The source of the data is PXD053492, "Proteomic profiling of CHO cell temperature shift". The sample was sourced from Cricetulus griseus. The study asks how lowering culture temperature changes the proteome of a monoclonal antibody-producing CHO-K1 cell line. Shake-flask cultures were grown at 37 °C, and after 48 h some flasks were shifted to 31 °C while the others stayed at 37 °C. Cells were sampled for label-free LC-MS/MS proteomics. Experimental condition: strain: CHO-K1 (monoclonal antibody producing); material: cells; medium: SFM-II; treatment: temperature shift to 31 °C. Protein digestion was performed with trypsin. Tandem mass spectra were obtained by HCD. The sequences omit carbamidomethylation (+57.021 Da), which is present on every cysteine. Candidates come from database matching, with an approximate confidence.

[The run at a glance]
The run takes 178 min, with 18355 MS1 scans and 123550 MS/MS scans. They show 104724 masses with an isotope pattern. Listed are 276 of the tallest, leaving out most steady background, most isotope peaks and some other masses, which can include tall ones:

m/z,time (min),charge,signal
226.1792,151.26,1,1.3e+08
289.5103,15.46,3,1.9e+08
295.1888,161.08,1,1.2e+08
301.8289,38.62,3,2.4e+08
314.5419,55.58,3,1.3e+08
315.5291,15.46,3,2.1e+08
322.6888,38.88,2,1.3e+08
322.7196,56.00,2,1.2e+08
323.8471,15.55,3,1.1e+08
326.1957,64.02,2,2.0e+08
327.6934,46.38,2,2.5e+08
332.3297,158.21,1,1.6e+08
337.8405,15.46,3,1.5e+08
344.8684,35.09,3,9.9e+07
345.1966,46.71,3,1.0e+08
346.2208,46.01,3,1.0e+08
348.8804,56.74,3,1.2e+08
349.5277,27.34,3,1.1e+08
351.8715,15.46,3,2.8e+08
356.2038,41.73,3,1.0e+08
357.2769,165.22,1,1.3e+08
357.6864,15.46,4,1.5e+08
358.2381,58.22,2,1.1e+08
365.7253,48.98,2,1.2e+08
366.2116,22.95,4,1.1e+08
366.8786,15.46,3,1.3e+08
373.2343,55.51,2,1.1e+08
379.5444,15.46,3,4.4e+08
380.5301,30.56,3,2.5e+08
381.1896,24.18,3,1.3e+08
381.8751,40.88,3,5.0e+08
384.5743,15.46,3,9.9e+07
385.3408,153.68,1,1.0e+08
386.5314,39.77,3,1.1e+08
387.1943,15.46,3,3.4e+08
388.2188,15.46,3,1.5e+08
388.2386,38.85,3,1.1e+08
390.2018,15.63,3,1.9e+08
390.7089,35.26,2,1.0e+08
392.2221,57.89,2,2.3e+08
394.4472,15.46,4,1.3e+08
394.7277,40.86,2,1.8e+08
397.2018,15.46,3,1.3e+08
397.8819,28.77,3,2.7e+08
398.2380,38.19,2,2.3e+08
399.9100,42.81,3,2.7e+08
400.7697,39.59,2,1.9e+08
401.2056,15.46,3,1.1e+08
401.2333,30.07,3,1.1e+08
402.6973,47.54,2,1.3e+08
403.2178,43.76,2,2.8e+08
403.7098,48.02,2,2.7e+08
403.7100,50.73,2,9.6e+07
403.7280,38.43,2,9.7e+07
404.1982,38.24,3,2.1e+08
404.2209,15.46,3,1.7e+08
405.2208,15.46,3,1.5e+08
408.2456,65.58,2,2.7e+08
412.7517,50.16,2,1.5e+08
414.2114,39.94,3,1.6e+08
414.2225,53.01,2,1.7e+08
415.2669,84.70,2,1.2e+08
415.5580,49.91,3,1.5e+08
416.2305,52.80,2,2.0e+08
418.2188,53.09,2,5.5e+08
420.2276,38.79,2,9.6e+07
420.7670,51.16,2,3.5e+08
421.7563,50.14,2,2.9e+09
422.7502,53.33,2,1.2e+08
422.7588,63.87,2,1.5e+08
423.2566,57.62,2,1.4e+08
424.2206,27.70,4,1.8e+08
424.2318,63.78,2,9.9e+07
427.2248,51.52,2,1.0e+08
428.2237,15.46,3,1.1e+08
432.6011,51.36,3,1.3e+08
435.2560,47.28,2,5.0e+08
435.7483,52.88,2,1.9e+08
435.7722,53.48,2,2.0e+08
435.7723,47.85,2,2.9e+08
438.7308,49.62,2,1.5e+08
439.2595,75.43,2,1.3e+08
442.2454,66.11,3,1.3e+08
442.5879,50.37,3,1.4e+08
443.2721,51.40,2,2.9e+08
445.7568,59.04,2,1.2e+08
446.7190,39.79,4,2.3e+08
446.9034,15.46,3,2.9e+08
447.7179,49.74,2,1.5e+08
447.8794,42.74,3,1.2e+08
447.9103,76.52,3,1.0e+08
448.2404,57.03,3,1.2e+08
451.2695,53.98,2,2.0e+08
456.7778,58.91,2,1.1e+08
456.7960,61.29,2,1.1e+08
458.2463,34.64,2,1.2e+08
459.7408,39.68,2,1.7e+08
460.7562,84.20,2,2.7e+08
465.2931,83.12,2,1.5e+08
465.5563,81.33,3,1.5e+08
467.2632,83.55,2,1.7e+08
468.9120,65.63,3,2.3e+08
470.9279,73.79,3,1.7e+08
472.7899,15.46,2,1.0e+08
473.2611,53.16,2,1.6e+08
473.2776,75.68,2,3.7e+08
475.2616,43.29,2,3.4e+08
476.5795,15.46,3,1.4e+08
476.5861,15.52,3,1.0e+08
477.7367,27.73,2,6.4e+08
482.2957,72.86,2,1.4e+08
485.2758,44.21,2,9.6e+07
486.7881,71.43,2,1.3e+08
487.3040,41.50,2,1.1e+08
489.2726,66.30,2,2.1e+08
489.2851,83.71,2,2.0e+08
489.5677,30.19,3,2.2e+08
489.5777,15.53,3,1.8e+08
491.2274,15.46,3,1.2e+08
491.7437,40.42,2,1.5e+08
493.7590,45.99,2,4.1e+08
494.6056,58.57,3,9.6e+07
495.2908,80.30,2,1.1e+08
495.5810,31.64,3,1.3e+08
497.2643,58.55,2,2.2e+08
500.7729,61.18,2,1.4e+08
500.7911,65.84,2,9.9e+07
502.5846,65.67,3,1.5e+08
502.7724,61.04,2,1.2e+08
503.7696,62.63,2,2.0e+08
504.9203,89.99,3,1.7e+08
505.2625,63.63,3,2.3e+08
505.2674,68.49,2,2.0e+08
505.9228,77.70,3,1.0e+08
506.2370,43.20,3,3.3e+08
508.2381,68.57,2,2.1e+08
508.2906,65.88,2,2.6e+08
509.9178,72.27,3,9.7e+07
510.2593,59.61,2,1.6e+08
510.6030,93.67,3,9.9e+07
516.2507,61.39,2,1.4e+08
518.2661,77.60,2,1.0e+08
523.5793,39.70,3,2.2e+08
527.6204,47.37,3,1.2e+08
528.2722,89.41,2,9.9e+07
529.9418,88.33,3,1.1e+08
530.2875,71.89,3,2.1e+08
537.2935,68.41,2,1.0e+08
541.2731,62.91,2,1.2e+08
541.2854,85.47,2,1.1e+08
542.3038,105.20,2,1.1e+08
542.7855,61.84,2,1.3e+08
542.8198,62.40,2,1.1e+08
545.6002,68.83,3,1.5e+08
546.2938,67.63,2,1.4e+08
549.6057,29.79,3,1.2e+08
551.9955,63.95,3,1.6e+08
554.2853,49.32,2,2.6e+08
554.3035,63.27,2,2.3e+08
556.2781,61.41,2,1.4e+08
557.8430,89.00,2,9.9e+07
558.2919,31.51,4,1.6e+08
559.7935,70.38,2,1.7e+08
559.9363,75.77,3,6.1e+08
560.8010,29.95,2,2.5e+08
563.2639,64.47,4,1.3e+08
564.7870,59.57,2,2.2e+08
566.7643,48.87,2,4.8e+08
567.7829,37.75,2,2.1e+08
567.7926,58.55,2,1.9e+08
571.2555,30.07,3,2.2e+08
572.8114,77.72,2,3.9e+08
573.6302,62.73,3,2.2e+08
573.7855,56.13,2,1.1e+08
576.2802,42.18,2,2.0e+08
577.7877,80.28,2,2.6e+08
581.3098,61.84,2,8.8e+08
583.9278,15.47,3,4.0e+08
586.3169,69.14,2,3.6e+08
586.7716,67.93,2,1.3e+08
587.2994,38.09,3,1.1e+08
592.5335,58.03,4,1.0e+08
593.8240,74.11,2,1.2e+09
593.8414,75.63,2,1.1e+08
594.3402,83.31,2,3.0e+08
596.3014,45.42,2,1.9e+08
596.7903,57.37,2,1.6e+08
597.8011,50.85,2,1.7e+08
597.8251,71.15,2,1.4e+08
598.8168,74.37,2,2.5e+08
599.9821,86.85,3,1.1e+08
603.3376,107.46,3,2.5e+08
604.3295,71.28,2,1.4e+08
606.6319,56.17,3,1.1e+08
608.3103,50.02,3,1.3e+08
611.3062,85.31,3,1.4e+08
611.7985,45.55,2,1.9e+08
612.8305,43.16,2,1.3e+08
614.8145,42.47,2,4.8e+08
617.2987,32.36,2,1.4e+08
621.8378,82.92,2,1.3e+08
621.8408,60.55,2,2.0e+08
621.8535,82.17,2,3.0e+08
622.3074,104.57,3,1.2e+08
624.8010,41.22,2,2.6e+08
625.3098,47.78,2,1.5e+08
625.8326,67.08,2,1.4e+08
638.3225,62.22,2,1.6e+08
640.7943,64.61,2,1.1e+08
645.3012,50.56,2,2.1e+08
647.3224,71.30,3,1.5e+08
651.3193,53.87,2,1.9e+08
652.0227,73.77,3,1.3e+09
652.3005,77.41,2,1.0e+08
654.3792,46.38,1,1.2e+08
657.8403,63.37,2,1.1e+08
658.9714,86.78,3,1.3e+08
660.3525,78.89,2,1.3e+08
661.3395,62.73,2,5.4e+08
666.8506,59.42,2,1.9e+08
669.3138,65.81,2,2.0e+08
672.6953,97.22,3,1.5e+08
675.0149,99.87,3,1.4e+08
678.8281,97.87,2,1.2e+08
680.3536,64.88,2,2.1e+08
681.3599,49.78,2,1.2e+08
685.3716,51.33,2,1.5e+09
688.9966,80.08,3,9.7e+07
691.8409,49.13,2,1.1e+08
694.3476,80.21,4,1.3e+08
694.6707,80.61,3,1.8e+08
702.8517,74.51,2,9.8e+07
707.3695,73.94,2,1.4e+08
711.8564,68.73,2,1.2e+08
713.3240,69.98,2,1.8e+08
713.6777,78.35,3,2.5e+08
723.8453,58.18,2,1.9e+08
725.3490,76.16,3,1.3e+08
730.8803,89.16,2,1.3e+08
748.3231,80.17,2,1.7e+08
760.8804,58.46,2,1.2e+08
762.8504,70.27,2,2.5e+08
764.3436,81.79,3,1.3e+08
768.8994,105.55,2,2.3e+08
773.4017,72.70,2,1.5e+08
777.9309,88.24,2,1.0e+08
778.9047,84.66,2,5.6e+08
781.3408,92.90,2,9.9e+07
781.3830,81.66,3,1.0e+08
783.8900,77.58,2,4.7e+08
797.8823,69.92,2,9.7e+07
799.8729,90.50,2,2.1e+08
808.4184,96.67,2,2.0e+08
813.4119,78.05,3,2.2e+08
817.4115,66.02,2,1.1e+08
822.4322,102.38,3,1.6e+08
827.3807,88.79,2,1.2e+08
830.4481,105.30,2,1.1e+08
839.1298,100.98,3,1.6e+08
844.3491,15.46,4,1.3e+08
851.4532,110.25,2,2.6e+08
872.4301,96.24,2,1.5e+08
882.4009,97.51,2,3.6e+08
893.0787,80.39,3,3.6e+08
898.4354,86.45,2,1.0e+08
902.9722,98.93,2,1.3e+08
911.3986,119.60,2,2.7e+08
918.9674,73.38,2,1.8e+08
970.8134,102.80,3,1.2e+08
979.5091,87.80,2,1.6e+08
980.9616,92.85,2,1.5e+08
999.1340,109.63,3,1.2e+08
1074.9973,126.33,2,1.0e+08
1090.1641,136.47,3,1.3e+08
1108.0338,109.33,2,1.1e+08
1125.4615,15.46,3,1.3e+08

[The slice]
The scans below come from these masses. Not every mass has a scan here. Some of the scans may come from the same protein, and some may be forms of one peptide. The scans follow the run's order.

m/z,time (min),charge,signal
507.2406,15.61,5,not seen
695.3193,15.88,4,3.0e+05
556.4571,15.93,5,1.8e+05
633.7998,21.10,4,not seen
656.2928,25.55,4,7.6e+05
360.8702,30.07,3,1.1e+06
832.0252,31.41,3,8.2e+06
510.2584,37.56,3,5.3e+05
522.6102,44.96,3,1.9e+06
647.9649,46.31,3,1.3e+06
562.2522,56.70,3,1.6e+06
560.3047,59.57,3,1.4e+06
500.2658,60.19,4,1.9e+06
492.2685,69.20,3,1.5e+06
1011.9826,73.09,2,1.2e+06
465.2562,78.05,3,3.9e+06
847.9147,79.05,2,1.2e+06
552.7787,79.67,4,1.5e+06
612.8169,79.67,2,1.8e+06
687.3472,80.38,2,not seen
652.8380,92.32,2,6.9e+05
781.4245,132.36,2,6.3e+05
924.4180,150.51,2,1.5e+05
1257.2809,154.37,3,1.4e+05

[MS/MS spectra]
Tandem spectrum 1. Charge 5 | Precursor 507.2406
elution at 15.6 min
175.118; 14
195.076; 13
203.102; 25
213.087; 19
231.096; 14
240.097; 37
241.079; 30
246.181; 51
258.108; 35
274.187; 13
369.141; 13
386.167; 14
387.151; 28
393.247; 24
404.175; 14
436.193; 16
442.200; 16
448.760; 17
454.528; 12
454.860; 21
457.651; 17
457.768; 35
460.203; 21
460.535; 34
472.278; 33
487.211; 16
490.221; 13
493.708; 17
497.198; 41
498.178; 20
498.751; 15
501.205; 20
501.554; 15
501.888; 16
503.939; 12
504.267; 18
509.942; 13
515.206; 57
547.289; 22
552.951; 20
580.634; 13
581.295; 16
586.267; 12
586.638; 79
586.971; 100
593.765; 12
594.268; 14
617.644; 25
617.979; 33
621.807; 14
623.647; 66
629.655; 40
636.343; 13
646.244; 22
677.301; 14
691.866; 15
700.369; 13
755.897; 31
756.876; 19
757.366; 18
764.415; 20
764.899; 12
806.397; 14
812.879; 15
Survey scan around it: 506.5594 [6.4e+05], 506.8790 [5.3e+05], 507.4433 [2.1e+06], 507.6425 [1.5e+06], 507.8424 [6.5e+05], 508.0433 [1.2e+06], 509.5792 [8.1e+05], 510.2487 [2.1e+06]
Top candidate: QEEQMETEQQNKDEGKKPEVK
Confidence: 99%
Other possibilities: n/a
Fragment matches: 246.181 y2; 472.278 y4; 393.247 y7 2+; 457.768 y8 2+; 636.343 y11 2+; 700.369 y12 2+; 764.415 y13 2+; 509.942 y13 3+; 552.951 y14 3+; 586.638 y15 3+; 629.655 y16 3+; 258.108 b2; 387.151 b3; 515.206 b4; 646.244 b5; 448.760 y8-H2O 2+; 691.866 y12-NH3 2+; 755.897 y13-NH3 2+; 240.097 b2-H2O; 241.079 b2-NH3; 369.141 b3-H2O; 497.198 b4-H2O; 498.178 b4-NH3; 487.211 a4; 203.102 int ET-CO; 213.087 int ET-H2O; 231.096 int ET; 386.167 int EQQ; 586.971 y15 3+ iso1

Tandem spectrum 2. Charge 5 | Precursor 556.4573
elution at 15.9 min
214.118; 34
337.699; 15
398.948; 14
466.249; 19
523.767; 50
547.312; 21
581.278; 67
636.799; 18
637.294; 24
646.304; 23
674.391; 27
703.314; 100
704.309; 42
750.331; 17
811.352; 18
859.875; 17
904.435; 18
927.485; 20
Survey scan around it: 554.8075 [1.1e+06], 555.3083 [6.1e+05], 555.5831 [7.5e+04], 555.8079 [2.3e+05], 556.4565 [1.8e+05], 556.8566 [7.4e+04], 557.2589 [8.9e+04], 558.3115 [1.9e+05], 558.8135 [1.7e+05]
Top candidate: NVAKPGVTSTSDSEDEDDQEGGEKKR
Confidence: 90%
Other possibilities: n/a
Fragment matches: 674.391 y6; 337.699 y6 2+; 466.249 y8 2+; 523.767 y9 2+; 581.278 y10 2+; 703.314 y12 2+; 811.352 y14 2+; 214.118 b2; 636.799 y11-H2O 2+; 637.294 y11-NH3 2+

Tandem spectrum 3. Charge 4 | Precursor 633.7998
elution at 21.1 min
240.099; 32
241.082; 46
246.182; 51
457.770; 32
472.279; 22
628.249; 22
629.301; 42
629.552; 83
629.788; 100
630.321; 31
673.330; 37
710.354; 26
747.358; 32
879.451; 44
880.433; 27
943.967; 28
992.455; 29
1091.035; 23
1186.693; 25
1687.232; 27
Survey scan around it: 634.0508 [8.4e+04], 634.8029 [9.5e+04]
Same neutral mass as scan 1, at another charge, but 5 min later. Recurring here: scan 1's y2, y4 and y8 2+.
Top candidate: QEEQMETEQQNKDEGKKPEVK
Confidence: 90%
Other possibilities: n/a
Fragment matches: 246.182 y2; 472.279 y4; 457.770 y8 2+; 879.451 y15 2+; 943.967 y16 2+; 673.330 y17 3+; 240.099 b2-H2O; 241.082 b2-NH3; 628.249 b5-H2O; 629.301 p-H2O 4+; 629.552 p-NH3 4+

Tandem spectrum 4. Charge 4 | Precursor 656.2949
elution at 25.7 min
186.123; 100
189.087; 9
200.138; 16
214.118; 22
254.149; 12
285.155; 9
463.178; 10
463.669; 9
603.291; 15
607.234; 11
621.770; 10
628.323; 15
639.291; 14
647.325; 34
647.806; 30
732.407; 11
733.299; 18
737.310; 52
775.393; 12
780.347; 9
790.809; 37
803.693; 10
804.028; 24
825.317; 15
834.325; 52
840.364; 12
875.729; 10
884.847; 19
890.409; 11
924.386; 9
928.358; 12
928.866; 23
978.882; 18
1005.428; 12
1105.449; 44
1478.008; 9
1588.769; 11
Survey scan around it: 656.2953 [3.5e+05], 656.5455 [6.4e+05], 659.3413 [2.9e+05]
Top candidate: NVAKPGVTSTSDSEDEDDQEGGEKK
Confidence: 99%
Other possibilities: n/a
Fragment matches: 647.325 y6; 775.393 y7; 890.409 y8; 1005.428 y9; 733.299 y13 2+; 790.809 y14 2+; 834.325 y15 2+; 884.847 y16 2+; 928.358 y17 2+; 978.882 y18 2+; 1105.449 y21 2+; 737.310 y21 3+; 803.693 y23 3+; 214.118 b2; 285.155 b3; 924.386 b18 2+; 825.317 y15-H2O 2+; 186.123 a2; 189.087 int TS; 200.138 int AK; 254.149 int PGV; 804.028 y23 3+ iso1; 928.866 y17 2+ iso1

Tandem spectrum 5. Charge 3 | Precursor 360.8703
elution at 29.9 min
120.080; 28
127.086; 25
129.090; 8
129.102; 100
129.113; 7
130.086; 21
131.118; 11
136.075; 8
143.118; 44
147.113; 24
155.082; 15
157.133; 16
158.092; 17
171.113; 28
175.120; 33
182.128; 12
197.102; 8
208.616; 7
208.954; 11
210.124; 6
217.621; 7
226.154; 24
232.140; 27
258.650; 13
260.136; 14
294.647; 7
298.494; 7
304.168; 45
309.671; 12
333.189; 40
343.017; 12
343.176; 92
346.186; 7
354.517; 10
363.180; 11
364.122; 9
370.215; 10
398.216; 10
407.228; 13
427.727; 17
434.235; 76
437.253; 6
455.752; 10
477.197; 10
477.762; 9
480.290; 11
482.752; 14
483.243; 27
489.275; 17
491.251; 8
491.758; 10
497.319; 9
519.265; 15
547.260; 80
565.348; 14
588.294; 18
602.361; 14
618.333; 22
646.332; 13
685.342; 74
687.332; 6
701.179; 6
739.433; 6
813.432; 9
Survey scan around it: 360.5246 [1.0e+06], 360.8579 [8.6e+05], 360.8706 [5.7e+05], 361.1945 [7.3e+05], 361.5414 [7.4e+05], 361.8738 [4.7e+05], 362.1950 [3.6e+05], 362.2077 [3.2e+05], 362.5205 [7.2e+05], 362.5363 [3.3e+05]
Top candidate: VAPKPPQMGR
Confidence: 99%
Other possibilities: n/a
Fragment matches: 175.120 y1; 232.140 y2; 363.180 y3; 588.294 y5; 294.647 y5 2+; 685.342 y6; 343.176 y6 2+; 813.432 y7; 407.228 y7 2+; 455.752 y8 2+; 304.168 y8 3+; 171.113 b2; 158.092 y1-NH3; 482.752 y9-NH3 2+; 143.118 a2; 129.113 imm(R)
Probably mixed in: GREFGVTTGR, 3+, precursor 360.52. Ions: 333.189 y3; 434.235 y4; 547.260 b5; 646.332 b6

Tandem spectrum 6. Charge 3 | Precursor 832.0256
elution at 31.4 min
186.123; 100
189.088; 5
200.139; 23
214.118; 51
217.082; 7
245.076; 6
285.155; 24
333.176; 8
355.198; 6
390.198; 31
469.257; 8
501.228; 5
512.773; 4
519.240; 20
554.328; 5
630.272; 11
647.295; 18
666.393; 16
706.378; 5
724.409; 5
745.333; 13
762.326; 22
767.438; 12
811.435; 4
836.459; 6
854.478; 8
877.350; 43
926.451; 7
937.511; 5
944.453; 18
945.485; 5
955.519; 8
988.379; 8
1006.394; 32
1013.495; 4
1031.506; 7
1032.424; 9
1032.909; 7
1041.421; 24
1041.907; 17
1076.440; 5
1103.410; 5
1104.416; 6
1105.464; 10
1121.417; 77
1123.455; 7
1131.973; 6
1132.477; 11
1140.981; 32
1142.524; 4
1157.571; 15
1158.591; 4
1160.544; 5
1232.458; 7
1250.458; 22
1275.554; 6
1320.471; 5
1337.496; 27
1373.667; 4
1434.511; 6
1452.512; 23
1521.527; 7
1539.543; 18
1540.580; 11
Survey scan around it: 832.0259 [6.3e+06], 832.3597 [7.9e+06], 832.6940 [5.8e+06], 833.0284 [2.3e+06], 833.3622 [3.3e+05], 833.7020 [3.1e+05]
Against scan 4, this peptide measures about 128.10 Da lighter. Recurring here: that scan's b2 and b3. Moved by the same mass, divided by the ion's charge: that scan's y6 to 519.240 (y5 here), y7 to 647.295 (y6 here), y8 to 762.326 (y7 here), y9 to 877.350 (y8 here), y21 2+ to 1041.421 (y20 2+ here).
Top candidate: NVAKPGVTSTSDSEDEDDQEGGEK
Confidence: 99%
Other possibilities: n/a
Fragment matches: 333.176 y3; 390.198 y4; 519.240 y5; 647.295 y6; 762.326 y7; 877.350 y8; 1006.394 y9; 1121.417 y10; 1250.458 y11; 1337.496 y12; 1452.512 y13; 1539.543 y14; 1041.421 y20 2+; 1105.464 y21 2+; 1140.981 y22 2+; 214.118 b2; 285.155 b3; 666.393 b7; 767.438 b8; 854.478 b9; 955.519 b10; 1157.571 b12; 1373.667 b14; 501.228 y5-H2O; 630.272 y6-NH3; 988.379 y9-H2O; 1103.410 y10-H2O; 1232.458 y11-H2O; 1320.471 y12-NH3; 1434.511 y13-H2O; 1521.527 y14-H2O; 1032.909 y20-NH3 2+; 1131.973 y22-H2O 2+; 1132.477 y22-NH3 2+; 836.459 b9-H2O; 937.511 b10-H2O; 469.257 b10-H2O 2+; 512.773 b11-H2O 2+; 186.123 a2; 189.088 int TS; 200.139 int AK; 217.082 int SE; 245.076 int ED; 355.198 int PGVT; 1104.416 y10-H2O iso1

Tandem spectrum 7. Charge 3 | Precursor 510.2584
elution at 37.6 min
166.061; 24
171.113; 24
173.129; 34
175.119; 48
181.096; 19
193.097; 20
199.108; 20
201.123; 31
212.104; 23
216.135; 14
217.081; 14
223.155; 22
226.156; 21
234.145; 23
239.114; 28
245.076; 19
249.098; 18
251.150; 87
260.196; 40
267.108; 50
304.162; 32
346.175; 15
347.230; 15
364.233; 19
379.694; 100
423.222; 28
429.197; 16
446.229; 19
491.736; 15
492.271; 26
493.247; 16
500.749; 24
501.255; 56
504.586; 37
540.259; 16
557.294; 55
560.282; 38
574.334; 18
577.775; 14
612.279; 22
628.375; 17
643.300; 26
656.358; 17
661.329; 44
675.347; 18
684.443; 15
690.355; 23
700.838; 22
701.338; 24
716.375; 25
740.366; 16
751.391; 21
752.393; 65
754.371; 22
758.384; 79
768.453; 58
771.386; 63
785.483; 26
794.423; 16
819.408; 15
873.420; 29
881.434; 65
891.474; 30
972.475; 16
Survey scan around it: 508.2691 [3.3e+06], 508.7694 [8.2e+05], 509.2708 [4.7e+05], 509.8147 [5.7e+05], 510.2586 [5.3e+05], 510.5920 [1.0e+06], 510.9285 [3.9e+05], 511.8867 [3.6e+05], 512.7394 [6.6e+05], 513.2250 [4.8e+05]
Top candidate: KPTTEVDPTHFEK
Confidence: 99%
Other possibilities: n/a
Fragment matches: 423.222 y3; 560.282 y4; 661.329 y5; 758.384 y6; 379.694 y6 2+; 873.420 y7; 972.475 y8; 700.838 y12 2+; 226.156 b2; 557.294 b5; 656.358 b6; 771.386 b7; 740.366 y6-H2O; 643.300 y11-H2O 2+; 540.259 b5-NH3; 754.371 b7-NH3; 504.586 p-NH3 3+; 429.197 int PTTE; 612.279 int PTHFE; 701.338 y12 2+ iso1

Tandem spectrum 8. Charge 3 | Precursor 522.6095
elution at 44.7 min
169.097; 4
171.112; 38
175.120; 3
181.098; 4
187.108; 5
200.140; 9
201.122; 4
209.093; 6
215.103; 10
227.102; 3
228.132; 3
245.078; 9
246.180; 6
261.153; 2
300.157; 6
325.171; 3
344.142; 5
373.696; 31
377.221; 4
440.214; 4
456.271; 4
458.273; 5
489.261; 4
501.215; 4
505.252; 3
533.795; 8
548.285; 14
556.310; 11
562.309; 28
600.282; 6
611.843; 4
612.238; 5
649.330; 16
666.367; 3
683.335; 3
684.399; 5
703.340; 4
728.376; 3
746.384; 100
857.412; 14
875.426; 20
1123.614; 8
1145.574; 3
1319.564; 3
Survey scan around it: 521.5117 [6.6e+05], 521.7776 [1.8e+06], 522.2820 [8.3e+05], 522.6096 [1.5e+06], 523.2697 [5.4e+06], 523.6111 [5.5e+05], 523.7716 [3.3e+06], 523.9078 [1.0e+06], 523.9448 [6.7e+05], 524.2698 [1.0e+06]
Top candidate: VDEVPDGAVKPPTNK
Confidence: 99%
Other possibilities: n/a
Fragment matches: 261.153 y2; 556.310 y5; 684.399 y6; 456.271 y9 2+; 1123.614 y11; 562.309 y11 2+; 611.843 y12 2+; 215.103 b2; 344.142 b3; 187.108 a2
Probably mixed in: GIEPTGNMVK, 2+, precursor 523.27. Ions: 171.112 b2; 246.180 y2; 300.157 b3; 377.221 y3; 548.285 y5; 649.330 y6; 746.384 y7; 875.426 y8

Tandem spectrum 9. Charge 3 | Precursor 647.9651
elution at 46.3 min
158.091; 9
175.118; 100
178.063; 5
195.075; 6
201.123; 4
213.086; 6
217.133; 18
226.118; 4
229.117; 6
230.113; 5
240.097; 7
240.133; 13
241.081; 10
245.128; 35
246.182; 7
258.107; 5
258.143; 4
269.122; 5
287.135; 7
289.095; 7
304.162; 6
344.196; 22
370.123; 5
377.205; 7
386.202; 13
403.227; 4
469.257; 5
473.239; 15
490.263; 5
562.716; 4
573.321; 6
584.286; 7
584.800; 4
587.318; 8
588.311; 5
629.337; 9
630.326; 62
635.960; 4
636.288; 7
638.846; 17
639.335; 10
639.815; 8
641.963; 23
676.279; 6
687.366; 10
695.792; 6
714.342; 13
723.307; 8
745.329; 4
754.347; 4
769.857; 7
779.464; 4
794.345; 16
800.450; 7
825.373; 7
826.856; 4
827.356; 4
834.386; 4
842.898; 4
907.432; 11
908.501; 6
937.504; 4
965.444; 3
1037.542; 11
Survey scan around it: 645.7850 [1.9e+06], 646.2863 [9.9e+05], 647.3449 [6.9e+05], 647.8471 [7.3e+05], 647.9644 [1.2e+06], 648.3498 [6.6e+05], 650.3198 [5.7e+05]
Top candidate: QEEQMETEHINPVTEK
Confidence: 99%
Other possibilities: n/a
Fragment matches: 377.205 y3; 573.321 y5; 687.366 y6; 800.450 y7; 937.504 y8; 469.257 y8 2+; 714.342 y12 2+; 842.898 y14 2+; 907.432 y15 2+; 258.107 b2; 258.143 y2-H2O; 639.815 y11-H2O 2+; 769.857 y13-NH3 2+; 834.386 y14-NH3 2+; 240.097 b2-H2O; 241.081 b2-NH3; 370.123 b3-NH3; 562.716 b9-H2O 2+; 676.279 b11-H2O 2+; 825.373 b14-NH3 2+; 230.113 a2; 641.963 p-H2O 3+

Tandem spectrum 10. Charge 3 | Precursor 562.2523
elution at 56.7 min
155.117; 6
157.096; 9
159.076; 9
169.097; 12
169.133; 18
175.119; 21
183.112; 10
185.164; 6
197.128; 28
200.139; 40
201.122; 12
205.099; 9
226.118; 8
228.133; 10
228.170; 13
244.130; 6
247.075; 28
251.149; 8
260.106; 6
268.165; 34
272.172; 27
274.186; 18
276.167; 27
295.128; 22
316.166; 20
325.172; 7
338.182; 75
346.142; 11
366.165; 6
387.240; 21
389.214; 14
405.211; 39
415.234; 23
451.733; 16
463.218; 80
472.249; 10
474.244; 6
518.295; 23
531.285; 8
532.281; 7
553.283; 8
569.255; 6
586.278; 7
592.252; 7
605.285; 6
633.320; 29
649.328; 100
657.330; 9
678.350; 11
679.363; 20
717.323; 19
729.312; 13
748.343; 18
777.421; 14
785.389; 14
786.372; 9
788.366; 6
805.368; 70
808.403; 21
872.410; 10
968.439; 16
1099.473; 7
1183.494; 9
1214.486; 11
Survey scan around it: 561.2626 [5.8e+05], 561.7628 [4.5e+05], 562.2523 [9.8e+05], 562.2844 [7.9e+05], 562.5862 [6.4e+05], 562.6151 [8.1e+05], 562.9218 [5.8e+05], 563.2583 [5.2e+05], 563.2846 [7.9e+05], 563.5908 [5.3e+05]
Top candidate: NLDKDMYGDDLETR
Confidence: 99%
Other possibilities: n/a
Fragment matches: 175.119 y1; 276.167 y2; 405.211 y3; 518.295 y4; 633.320 y5; 748.343 y6; 805.368 y7; 968.439 y8; 1099.473 y9; 1214.486 y10; 729.312 y12 2+; 228.133 b2; 586.278 b5; 717.323 b6; 366.165 y6-NH3 2+; 569.255 b5-NH3; 200.139 a2

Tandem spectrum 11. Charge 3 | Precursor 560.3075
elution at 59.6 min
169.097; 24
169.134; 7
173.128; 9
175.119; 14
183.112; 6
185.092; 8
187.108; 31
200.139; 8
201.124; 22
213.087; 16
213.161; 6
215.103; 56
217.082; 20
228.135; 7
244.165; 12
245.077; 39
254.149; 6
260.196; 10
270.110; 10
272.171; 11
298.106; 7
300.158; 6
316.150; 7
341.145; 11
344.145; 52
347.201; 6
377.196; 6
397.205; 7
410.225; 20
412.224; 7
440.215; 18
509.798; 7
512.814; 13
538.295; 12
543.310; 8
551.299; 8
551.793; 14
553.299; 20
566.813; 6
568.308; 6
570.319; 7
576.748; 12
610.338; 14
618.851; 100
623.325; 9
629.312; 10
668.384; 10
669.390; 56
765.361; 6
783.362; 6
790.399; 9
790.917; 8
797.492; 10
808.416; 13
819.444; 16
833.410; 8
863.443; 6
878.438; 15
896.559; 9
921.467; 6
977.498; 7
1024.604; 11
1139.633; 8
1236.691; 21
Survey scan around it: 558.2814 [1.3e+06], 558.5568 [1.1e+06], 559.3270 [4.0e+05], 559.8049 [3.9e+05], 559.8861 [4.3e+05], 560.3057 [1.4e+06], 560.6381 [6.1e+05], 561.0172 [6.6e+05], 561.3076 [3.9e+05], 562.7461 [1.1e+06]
Compared with scan 8, this peptide measures about 113.09 Da heavier. Recurring here: that scan's b2 and b3. Moved by the same mass, divided by the ion's charge: that scan's y5 to 669.390 (y6 here), y6 to 797.492 (y7 here), y9 2+ to 512.814 (y10 2+ here), y11 to 1236.691 (y12 here), y11 2+ to 618.851 (y12 2+ here).
Top candidate: VDEVPDGAVKPPTNKL
Confidence: 90%
Other possibilities: n/a
Fragment matches: 260.196 y2; 669.390 y6; 797.492 y7; 896.559 y8; 1024.604 y10; 512.814 y10 2+; 1139.633 y11; 570.319 y11 2+; 1236.691 y12; 618.851 y12 2+; 668.384 y13 2+; 215.103 b2; 344.145 b3; 783.362 b8; 610.338 y12-NH3 2+; 187.108 a2; 316.150 a3; 185.092 int PD-CO; 213.087 int PD; 217.082 int DE-CO; 228.135 int GAV; 245.077 int DE; 270.110 int PDG; 341.145 int PDGA; 440.215 int PDGAV; 538.295 int PPTNK; 568.308 int PDGAVK

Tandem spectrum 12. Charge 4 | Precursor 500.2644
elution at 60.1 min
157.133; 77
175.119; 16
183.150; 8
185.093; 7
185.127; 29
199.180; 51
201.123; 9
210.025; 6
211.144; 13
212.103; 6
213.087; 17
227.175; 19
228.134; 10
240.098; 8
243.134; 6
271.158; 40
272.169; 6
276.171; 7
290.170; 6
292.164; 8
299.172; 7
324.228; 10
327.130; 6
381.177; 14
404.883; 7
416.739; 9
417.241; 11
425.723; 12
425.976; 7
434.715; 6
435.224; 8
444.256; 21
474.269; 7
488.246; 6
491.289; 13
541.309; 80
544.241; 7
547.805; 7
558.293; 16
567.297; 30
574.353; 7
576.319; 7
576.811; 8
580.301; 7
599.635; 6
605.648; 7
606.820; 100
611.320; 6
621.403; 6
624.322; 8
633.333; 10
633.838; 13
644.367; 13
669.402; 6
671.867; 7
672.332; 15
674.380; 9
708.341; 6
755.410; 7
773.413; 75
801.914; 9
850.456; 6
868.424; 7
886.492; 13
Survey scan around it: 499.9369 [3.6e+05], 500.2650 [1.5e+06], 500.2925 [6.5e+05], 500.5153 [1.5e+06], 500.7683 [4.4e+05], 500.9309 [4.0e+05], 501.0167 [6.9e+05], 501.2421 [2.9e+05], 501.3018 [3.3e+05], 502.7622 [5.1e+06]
Top candidate: ALNPDFKPPADYKPPATR
Confidence: 99%
Other possibilities: n/a
Fragment matches: 175.119 y1; 444.256 y4; 541.309 y5; 271.158 y5 2+; 669.402 y6; 416.739 y7 2+; 558.293 y10 2+; 606.820 y11 2+; 404.883 y11 3+; 801.914 y14 2+; 567.297 y15 3+; 425.723 y15 4+; 185.127 b2; 299.172 b3; 157.133 a2; 185.093 int PD-CO; 212.103 int NP; 213.087 int PD; 228.134 int LN; 276.171 int FK; 292.164 int YK; 327.130 int NPD; 381.177 int PPAD; 488.246 int PDFK; 544.241 int PPADY; 672.332 int PPADYK; 425.976 y15 4+ iso1

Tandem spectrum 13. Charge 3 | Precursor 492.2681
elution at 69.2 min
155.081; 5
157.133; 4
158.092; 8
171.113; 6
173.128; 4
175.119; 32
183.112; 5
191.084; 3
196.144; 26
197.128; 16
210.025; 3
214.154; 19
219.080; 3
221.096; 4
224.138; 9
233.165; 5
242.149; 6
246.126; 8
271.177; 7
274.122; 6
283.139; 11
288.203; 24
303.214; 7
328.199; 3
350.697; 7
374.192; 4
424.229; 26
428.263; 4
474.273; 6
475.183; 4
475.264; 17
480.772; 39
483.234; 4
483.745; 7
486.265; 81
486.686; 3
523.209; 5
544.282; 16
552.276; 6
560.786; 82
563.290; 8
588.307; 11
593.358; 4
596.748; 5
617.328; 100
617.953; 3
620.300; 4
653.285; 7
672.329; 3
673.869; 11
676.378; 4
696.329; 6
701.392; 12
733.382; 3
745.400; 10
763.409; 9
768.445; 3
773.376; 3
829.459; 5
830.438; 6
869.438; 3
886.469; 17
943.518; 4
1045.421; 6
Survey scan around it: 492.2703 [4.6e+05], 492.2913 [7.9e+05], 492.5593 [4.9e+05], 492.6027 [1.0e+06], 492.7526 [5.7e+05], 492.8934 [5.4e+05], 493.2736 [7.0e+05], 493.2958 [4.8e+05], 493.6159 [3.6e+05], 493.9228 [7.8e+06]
Top candidate: QILCLFRPQSGR
Confidence: 99%
Other possibilities: n/a
Fragment matches: 175.119 y1; 544.282 y5; 350.697 y6 2+; 424.229 y7 2+; 480.772 y8 2+; 560.786 y9 2+; 374.192 y9 3+; 617.328 y10 2+; 673.869 y11 2+; 242.149 b2; 158.092 y1-NH3; 552.276 y9-NH3 2+; 224.138 b2-H2O; 214.154 a2; 486.265 p-H2O 3+; 246.126 int LC-CO; 274.122 int LC

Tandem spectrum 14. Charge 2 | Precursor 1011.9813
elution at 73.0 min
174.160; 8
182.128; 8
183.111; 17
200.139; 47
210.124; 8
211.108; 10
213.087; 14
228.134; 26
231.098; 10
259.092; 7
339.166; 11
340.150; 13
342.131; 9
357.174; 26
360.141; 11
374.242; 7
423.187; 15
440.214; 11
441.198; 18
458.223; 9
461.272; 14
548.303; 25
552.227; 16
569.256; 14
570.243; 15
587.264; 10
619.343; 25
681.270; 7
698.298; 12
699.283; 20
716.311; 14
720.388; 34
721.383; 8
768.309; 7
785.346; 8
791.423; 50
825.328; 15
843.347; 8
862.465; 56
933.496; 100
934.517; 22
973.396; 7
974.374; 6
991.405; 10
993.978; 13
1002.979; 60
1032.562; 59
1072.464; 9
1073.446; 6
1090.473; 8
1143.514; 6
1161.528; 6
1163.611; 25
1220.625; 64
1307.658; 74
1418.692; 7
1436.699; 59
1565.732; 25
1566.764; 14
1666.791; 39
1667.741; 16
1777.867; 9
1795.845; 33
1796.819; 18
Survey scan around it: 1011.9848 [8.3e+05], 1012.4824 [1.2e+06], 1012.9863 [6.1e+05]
Top candidate: QVETEESGMVAAATASSNLK
Confidence: 99%
Other possibilities: n/a
Fragment matches: 374.242 y3; 461.272 y4; 548.303 y5; 619.343 y6; 720.388 y7; 791.423 y8; 862.465 y9; 933.496 y10; 1032.562 y11; 1163.611 y12; 1220.625 y13; 1307.658 y14; 1436.699 y15; 1565.732 y16; 1666.791 y17; 1795.845 y18; 228.134 b2; 357.174 b3; 458.223 b4; 587.264 b5; 716.311 b6; 991.405 b9; 1090.473 b10; 1161.528 b11; 1418.692 y15-H2O; 210.124 b2-H2O; 211.108 b2-NH3; 339.166 b3-H2O; 340.150 b3-NH3; 440.214 b4-H2O; 441.198 b4-NH3; 569.256 b5-H2O; 570.243 b5-NH3; 698.298 b6-H2O; 699.283 b6-NH3; 843.347 b8-NH3; 973.396 b9-H2O; 974.374 b9-NH3; 1072.464 b10-H2O; 1073.446 b10-NH3; 1143.514 b11-H2O; 200.139 a2; 1002.979 p-H2O 2+; 213.087 int ET-H2O; 231.098 int ET; 259.092 int EE; 342.131 int ETE-H2O; 360.141 int ETE

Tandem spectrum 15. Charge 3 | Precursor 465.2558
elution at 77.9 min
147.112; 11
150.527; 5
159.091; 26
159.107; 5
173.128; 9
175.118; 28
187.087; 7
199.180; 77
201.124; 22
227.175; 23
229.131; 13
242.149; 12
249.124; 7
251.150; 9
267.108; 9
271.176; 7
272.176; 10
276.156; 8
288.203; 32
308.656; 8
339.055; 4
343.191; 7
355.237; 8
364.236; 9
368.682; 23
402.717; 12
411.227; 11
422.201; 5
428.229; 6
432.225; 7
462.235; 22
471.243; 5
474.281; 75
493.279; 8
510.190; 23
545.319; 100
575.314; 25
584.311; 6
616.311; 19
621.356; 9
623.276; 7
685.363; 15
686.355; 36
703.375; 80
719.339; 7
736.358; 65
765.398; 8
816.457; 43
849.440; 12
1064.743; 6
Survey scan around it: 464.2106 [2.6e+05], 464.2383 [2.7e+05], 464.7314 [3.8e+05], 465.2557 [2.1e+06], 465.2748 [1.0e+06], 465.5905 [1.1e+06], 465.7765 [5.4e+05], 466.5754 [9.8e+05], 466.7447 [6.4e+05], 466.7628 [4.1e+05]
Top candidate: LIHEQDLAWLR
Confidence: 99%
Other possibilities: n/a
Fragment matches: 175.118 y1; 288.203 y2; 474.281 y3; 545.319 y4; 227.175 b2; 364.236 b3; 493.279 b4; 736.358 b6; 368.682 b6 2+; 849.440 b7; 271.176 y2-NH3; 229.131 y3-NH3 2+; 719.339 b6-NH3; 199.180 a2; 251.150 int IH; 267.108 int HE; 510.190 int HEQD; 159.091 imm(W)

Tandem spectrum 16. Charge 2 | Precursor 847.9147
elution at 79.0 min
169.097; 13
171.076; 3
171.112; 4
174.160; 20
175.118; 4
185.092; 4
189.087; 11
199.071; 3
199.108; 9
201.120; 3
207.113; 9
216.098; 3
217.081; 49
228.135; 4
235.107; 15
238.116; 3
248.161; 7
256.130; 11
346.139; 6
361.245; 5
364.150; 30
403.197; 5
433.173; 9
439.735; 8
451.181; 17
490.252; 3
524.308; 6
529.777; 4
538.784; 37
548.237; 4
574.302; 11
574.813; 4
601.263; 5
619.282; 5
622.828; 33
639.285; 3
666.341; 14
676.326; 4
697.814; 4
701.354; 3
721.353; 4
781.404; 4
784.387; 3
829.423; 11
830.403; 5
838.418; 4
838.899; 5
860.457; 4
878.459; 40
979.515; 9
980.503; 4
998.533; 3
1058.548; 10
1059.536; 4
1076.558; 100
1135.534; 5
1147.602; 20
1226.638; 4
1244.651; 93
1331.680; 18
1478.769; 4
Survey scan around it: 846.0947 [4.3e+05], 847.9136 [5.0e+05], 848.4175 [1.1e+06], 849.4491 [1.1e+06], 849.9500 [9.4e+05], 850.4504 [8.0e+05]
Top candidate: SEFSPAPTPQEYLTK
Confidence: 99%
Other possibilities: n/a
Fragment matches: 248.161 y2; 361.245 y3; 524.308 y4; 781.404 y6; 878.459 y7; 439.735 y7 2+; 979.515 y8; 490.252 y8 2+; 1076.558 y9; 538.784 y9 2+; 1147.602 y10; 574.302 y10 2+; 1244.651 y11; 622.828 y11 2+; 1331.680 y12; 666.341 y12 2+; 1478.769 y13; 217.081 b2; 364.150 b3; 451.181 b4; 548.237 b5; 860.457 y7-H2O; 1058.548 y9-H2O; 1059.536 y9-NH3; 529.777 y9-H2O 2+; 1226.638 y11-H2O; 199.071 b2-H2O; 346.139 b3-H2O; 433.173 b4-H2O; 601.263 b6-H2O; 189.087 a2; 838.899 p-H2O 2+; 169.097 int PA; 171.112 int PT-CO; 185.092 int SP; 199.108 int PT; 207.113 int FS-CO; 235.107 int FS; 238.116 int SPA-H2O; 256.130 int SPA; 403.197 int FSPA

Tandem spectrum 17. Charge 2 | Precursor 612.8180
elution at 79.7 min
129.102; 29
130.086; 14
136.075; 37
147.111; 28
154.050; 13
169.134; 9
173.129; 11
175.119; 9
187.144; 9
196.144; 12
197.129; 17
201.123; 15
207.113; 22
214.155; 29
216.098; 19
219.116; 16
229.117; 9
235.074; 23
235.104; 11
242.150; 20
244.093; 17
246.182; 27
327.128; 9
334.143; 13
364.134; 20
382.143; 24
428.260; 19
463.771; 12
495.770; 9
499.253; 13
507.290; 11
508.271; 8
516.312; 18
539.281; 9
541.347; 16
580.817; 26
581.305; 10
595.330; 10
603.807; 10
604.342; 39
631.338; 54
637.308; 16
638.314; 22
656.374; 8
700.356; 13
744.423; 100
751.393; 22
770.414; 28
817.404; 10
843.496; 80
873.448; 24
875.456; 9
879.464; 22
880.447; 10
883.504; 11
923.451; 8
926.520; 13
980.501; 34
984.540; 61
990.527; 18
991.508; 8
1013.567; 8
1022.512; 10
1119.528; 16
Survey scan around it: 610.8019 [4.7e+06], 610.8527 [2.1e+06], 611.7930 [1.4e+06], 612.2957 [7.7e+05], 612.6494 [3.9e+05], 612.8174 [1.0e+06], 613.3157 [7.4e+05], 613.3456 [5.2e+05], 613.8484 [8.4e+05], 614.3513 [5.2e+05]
Top candidate: FSM[+15.9949]VIDNGVVK
Confidence: 99%
Other possibilities: n/a
Fragment matches: 147.111 y1; 246.182 y2; 516.312 y5; 631.338 y6; 744.423 y7; 843.496 y8; 990.527 y9; 495.770 y9 2+; 539.281 y10 2+; 235.104 b2; 382.143 b3; 129.102 y1-H2O; 130.086 y1-NH3; 463.771 y9-CH4SO 2+; 1013.567 y10-CH4SO; 364.134 b3-H2O; 207.113 a2; 580.817 p-CH4SO 2+; 603.807 p-H2O 2+; 334.143 int SM[+15.9949]V

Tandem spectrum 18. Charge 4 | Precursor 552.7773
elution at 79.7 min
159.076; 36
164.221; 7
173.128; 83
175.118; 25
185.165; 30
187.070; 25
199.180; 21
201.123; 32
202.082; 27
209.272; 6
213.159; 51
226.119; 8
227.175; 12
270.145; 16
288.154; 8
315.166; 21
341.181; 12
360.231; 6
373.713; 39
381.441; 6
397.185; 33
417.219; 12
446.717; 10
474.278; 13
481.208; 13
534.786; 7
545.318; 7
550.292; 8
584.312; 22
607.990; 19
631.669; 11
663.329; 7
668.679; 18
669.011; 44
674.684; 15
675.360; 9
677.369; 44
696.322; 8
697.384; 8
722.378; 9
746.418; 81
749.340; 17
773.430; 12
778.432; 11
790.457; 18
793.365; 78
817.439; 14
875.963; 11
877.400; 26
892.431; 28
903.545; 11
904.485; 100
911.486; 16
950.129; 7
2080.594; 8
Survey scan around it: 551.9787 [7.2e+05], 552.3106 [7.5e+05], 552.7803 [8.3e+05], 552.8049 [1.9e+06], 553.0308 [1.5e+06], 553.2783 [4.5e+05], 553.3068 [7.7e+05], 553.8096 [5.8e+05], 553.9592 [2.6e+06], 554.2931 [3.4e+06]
Against scan 15, the neutral mass is about 814.33 Da heavier. The peaks in common include scan 15's y1, y3 and y4.
Top candidate: GEEAAGGDKLIHEQDLAWLR
Confidence: 90%
Other possibilities: n/a
Fragment matches: 175.118 y1; 474.278 y3; 545.318 y4; 773.430 y6; 697.384 y11 2+; 875.963 y15 2+; 584.312 y15 3+; 911.486 y16 2+; 607.990 y16 3+; 631.669 y17 3+; 674.684 y18 3+; 187.070 b2; 159.076 a2

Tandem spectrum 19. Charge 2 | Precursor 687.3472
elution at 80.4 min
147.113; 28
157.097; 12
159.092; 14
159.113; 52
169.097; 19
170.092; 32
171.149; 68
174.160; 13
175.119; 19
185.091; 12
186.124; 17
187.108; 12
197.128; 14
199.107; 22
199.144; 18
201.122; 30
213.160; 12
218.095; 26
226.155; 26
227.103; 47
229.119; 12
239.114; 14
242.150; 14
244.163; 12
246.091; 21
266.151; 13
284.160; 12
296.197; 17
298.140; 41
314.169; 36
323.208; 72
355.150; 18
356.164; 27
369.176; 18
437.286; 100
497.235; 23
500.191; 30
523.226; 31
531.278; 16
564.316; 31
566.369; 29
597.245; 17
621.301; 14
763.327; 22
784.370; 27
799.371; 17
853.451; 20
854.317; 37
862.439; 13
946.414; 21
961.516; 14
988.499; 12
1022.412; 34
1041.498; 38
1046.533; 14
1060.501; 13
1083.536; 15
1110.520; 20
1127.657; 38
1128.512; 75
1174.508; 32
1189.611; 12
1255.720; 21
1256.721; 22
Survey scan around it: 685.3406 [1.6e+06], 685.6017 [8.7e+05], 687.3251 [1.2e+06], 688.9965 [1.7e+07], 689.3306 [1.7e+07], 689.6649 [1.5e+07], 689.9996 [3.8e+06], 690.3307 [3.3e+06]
Top candidate: PSVEVFEREPGK
Confidence: 30%
Other possibilities: n/a
Fragment matches: 147.113 y1; 862.439 y7; 961.516 y8; 1189.611 y10; 185.091 b2; 284.160 b3; 186.124 y2-H2O; 187.108 y2-NH3; 266.151 b3-H2O; 157.097 a2

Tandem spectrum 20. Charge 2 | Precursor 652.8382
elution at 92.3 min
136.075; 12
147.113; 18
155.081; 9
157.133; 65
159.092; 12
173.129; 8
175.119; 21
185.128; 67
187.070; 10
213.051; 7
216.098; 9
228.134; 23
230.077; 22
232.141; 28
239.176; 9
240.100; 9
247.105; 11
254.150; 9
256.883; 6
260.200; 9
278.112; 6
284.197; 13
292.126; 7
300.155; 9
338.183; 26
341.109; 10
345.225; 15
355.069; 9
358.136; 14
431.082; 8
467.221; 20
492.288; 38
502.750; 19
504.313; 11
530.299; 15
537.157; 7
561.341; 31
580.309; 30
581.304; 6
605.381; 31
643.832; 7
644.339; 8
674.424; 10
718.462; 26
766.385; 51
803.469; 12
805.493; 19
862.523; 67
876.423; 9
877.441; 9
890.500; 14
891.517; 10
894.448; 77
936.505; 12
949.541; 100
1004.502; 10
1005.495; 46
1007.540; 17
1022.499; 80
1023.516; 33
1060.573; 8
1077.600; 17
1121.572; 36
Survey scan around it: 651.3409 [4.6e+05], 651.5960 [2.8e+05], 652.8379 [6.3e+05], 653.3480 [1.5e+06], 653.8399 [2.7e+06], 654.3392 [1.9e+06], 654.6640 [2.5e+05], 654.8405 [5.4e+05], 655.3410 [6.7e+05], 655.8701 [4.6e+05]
Top candidate: EGIDSEIGPFIK
Confidence: 90%
Other possibilities: n/a
Fragment matches: 147.113 y1; 260.200 y2; 504.313 y4; 561.341 y5; 674.424 y6; 803.469 y7; 890.500 y8; 187.070 b2; 300.155 b3; 643.832 p-H2O 2+; 644.339 p-H2O 2+ iso1

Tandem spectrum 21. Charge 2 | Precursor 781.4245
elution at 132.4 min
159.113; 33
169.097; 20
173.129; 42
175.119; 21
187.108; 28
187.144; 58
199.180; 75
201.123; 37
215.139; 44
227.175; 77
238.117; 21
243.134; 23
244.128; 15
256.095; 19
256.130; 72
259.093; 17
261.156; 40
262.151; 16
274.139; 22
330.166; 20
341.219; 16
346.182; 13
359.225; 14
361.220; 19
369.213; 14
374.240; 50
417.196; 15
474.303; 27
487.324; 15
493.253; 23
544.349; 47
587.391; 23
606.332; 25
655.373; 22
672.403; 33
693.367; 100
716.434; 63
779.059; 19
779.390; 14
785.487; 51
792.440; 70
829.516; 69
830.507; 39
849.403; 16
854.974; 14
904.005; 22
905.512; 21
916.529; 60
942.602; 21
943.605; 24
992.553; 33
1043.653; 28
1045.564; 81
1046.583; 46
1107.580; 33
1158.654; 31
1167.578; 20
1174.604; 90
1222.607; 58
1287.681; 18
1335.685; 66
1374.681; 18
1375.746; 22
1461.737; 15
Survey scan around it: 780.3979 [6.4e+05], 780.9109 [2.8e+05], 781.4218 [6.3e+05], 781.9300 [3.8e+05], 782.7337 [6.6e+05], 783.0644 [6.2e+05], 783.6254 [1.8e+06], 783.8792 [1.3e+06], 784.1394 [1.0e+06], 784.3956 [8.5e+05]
Top candidate: LLLDDSLVSLFGNR
Confidence: 90%
Other possibilities: n/a
Fragment matches: 175.119 y1; 346.182 y3; 493.253 y4; 606.332 y5; 693.367 y6; 792.440 y7; 905.512 y8; 992.553 y9; 1107.580 y10; 1222.607 y11; 1335.685 y12; 227.175 b2; 199.180 a2

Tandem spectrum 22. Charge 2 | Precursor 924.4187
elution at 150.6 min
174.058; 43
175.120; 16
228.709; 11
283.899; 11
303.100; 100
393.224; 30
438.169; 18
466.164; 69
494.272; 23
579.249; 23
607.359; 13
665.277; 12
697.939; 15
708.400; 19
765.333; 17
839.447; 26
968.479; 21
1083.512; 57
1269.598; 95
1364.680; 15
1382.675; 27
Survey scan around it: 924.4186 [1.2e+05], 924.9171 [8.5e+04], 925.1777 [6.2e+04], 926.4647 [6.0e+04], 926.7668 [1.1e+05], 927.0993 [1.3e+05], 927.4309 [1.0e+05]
Top candidate: [+42.0106]-MEYLWDEMTLTFAR
Confidence: 99%
Other possibilities: n/a
Fragment matches: 175.120 y1; 393.224 y3; 494.272 y4; 607.359 y5; 708.400 y6; 839.447 y7; 968.479 y8; 1083.512 y9; 1269.598 y10; 1382.675 y11; 174.058 b1; 303.100 b2; 466.164 b3; 579.249 b4; 765.333 b5; 1364.680 y11-H2O; 438.169 a3

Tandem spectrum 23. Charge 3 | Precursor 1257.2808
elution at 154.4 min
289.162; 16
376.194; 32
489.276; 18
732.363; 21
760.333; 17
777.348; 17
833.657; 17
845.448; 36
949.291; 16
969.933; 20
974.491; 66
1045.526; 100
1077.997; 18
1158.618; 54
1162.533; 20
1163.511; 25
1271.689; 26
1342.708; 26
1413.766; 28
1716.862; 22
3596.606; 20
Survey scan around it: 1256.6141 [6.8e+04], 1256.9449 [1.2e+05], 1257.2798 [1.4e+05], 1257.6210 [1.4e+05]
Top candidate: QNFTDVATGEVFGDLTNEITAMAALLAELQDLSNR selected as M+2
Confidence: 65%
Other possibilities: QN[+0.9840]FTDVATGEVFGDLTNEITAMAALLAELQDLSNR selected as M+1 - 15%; QNFTDVATGEVFGDLTN[+0.9840]EITAMAALLAELQDLSNR selected as M+1 - 10%
The extra dalton could be deamidation or an isotope peak.
Fragment matches for the leading candidate: 289.162 y2; 376.194 y3; 489.276 y4; 732.363 y6; 845.448 y7; 974.491 y8; 1045.526 y9; 1158.618 y10; 1271.689 y11; 1413.766 y13; 1162.533 b11

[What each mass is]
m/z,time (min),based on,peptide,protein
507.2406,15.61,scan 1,QEEQMETEQQNKDEGKKPEVK,Psip1
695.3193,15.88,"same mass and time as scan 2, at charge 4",NVAKPGVTSTSDSEDEDDQEGGEKKR,Psip1
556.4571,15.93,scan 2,NVAKPGVTSTSDSEDEDDQEGGEKKR,Psip1
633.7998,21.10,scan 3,QEEQMETEQQNKDEGKKPEVK,Psip1
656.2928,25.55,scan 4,NVAKPGVTSTSDSEDEDDQEGGEKK,Psip1
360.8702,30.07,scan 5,VAPKPPQMGR,Stromal interaction molecule 1 (A0A8C2QMI8)
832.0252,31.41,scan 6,NVAKPGVTSTSDSEDEDDQEGGEK,Psip1
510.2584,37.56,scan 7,KPTTEVDPTHFEK,Jak1
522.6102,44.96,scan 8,VDEVPDGAVKPPTNK,Psip1
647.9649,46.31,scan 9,QEEQMETEHINPVTEK,a variant or close relative of Psip1
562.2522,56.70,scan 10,NLDKDMYGDDLETR,Snw1
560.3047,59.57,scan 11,VDEVPDGAVKPPTNKL,Psip1
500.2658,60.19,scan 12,ALNPDFKPPADYKPPATR,Sf1
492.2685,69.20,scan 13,QILCLFRPQSGR,Dnph1
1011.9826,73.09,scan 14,QVETEESGMVAAATASSNLK,Psip1
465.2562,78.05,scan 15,LIHEQDLAWLR,Dnph1
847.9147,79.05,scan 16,SEFSPAPTPQEYLTK,Ttc27
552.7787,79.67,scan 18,GEEAAGGDKLIHEQDLAWLR,Dnph1
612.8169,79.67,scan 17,FSM[+15.9949]VIDNGVVK,Prdx5
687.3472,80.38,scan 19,PSVEVFEREPGK (only a guess),"Prdx5, if the peptide is right"
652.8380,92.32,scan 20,EGIDSEIGPFIK,Jak1
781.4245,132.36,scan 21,LLLDDSLVSLFGNR,Prdx5
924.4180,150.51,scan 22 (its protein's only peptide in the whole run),[+42.0106]-MEYLWDEMTLTFAR,Tmem38b (rests on one peptide)
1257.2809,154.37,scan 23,QNFTDVATGEVFGDLTNEITAMAALLAELQDLSNR selected as M+2 (uncertain),Ttc27

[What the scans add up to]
- Scans 1, 2, 3, 4, 6, 8, 9, 11 and 14: 8 peptides of PC4 and SFRS1-interacting protein (Psip1, A0A061IJB5) or of its close relatives.
- Scans 7 and 20: 2 peptides of Tyrosine-protein kinase (Jak1, A0A8C2LLJ5). These scans cover residues 723-734 and 858-870 of its 1152 residues.
- Scans 13, 15 and 18: 3 peptides of 2'-deoxynucleoside 5'-phosphate N-hydrolase 1 (Dnph1, G3HYT5). These scans cover residues 55-74 and 103-114 of its 163 residues.
- Scans 16 and 23: 2 peptides of Tetratricopeptide repeat protein 27 (Ttc27, A0A9J7GCC2). These scans cover residues 303-317 and 808-842 of its 847 residues.
- Scans 17 and 21: 2 peptides of Peroxiredoxin-5 (Prdx5, G3I887). These scans cover residues 162-175 and 180-190 of its 213 residues. Scan 19 may belong here too.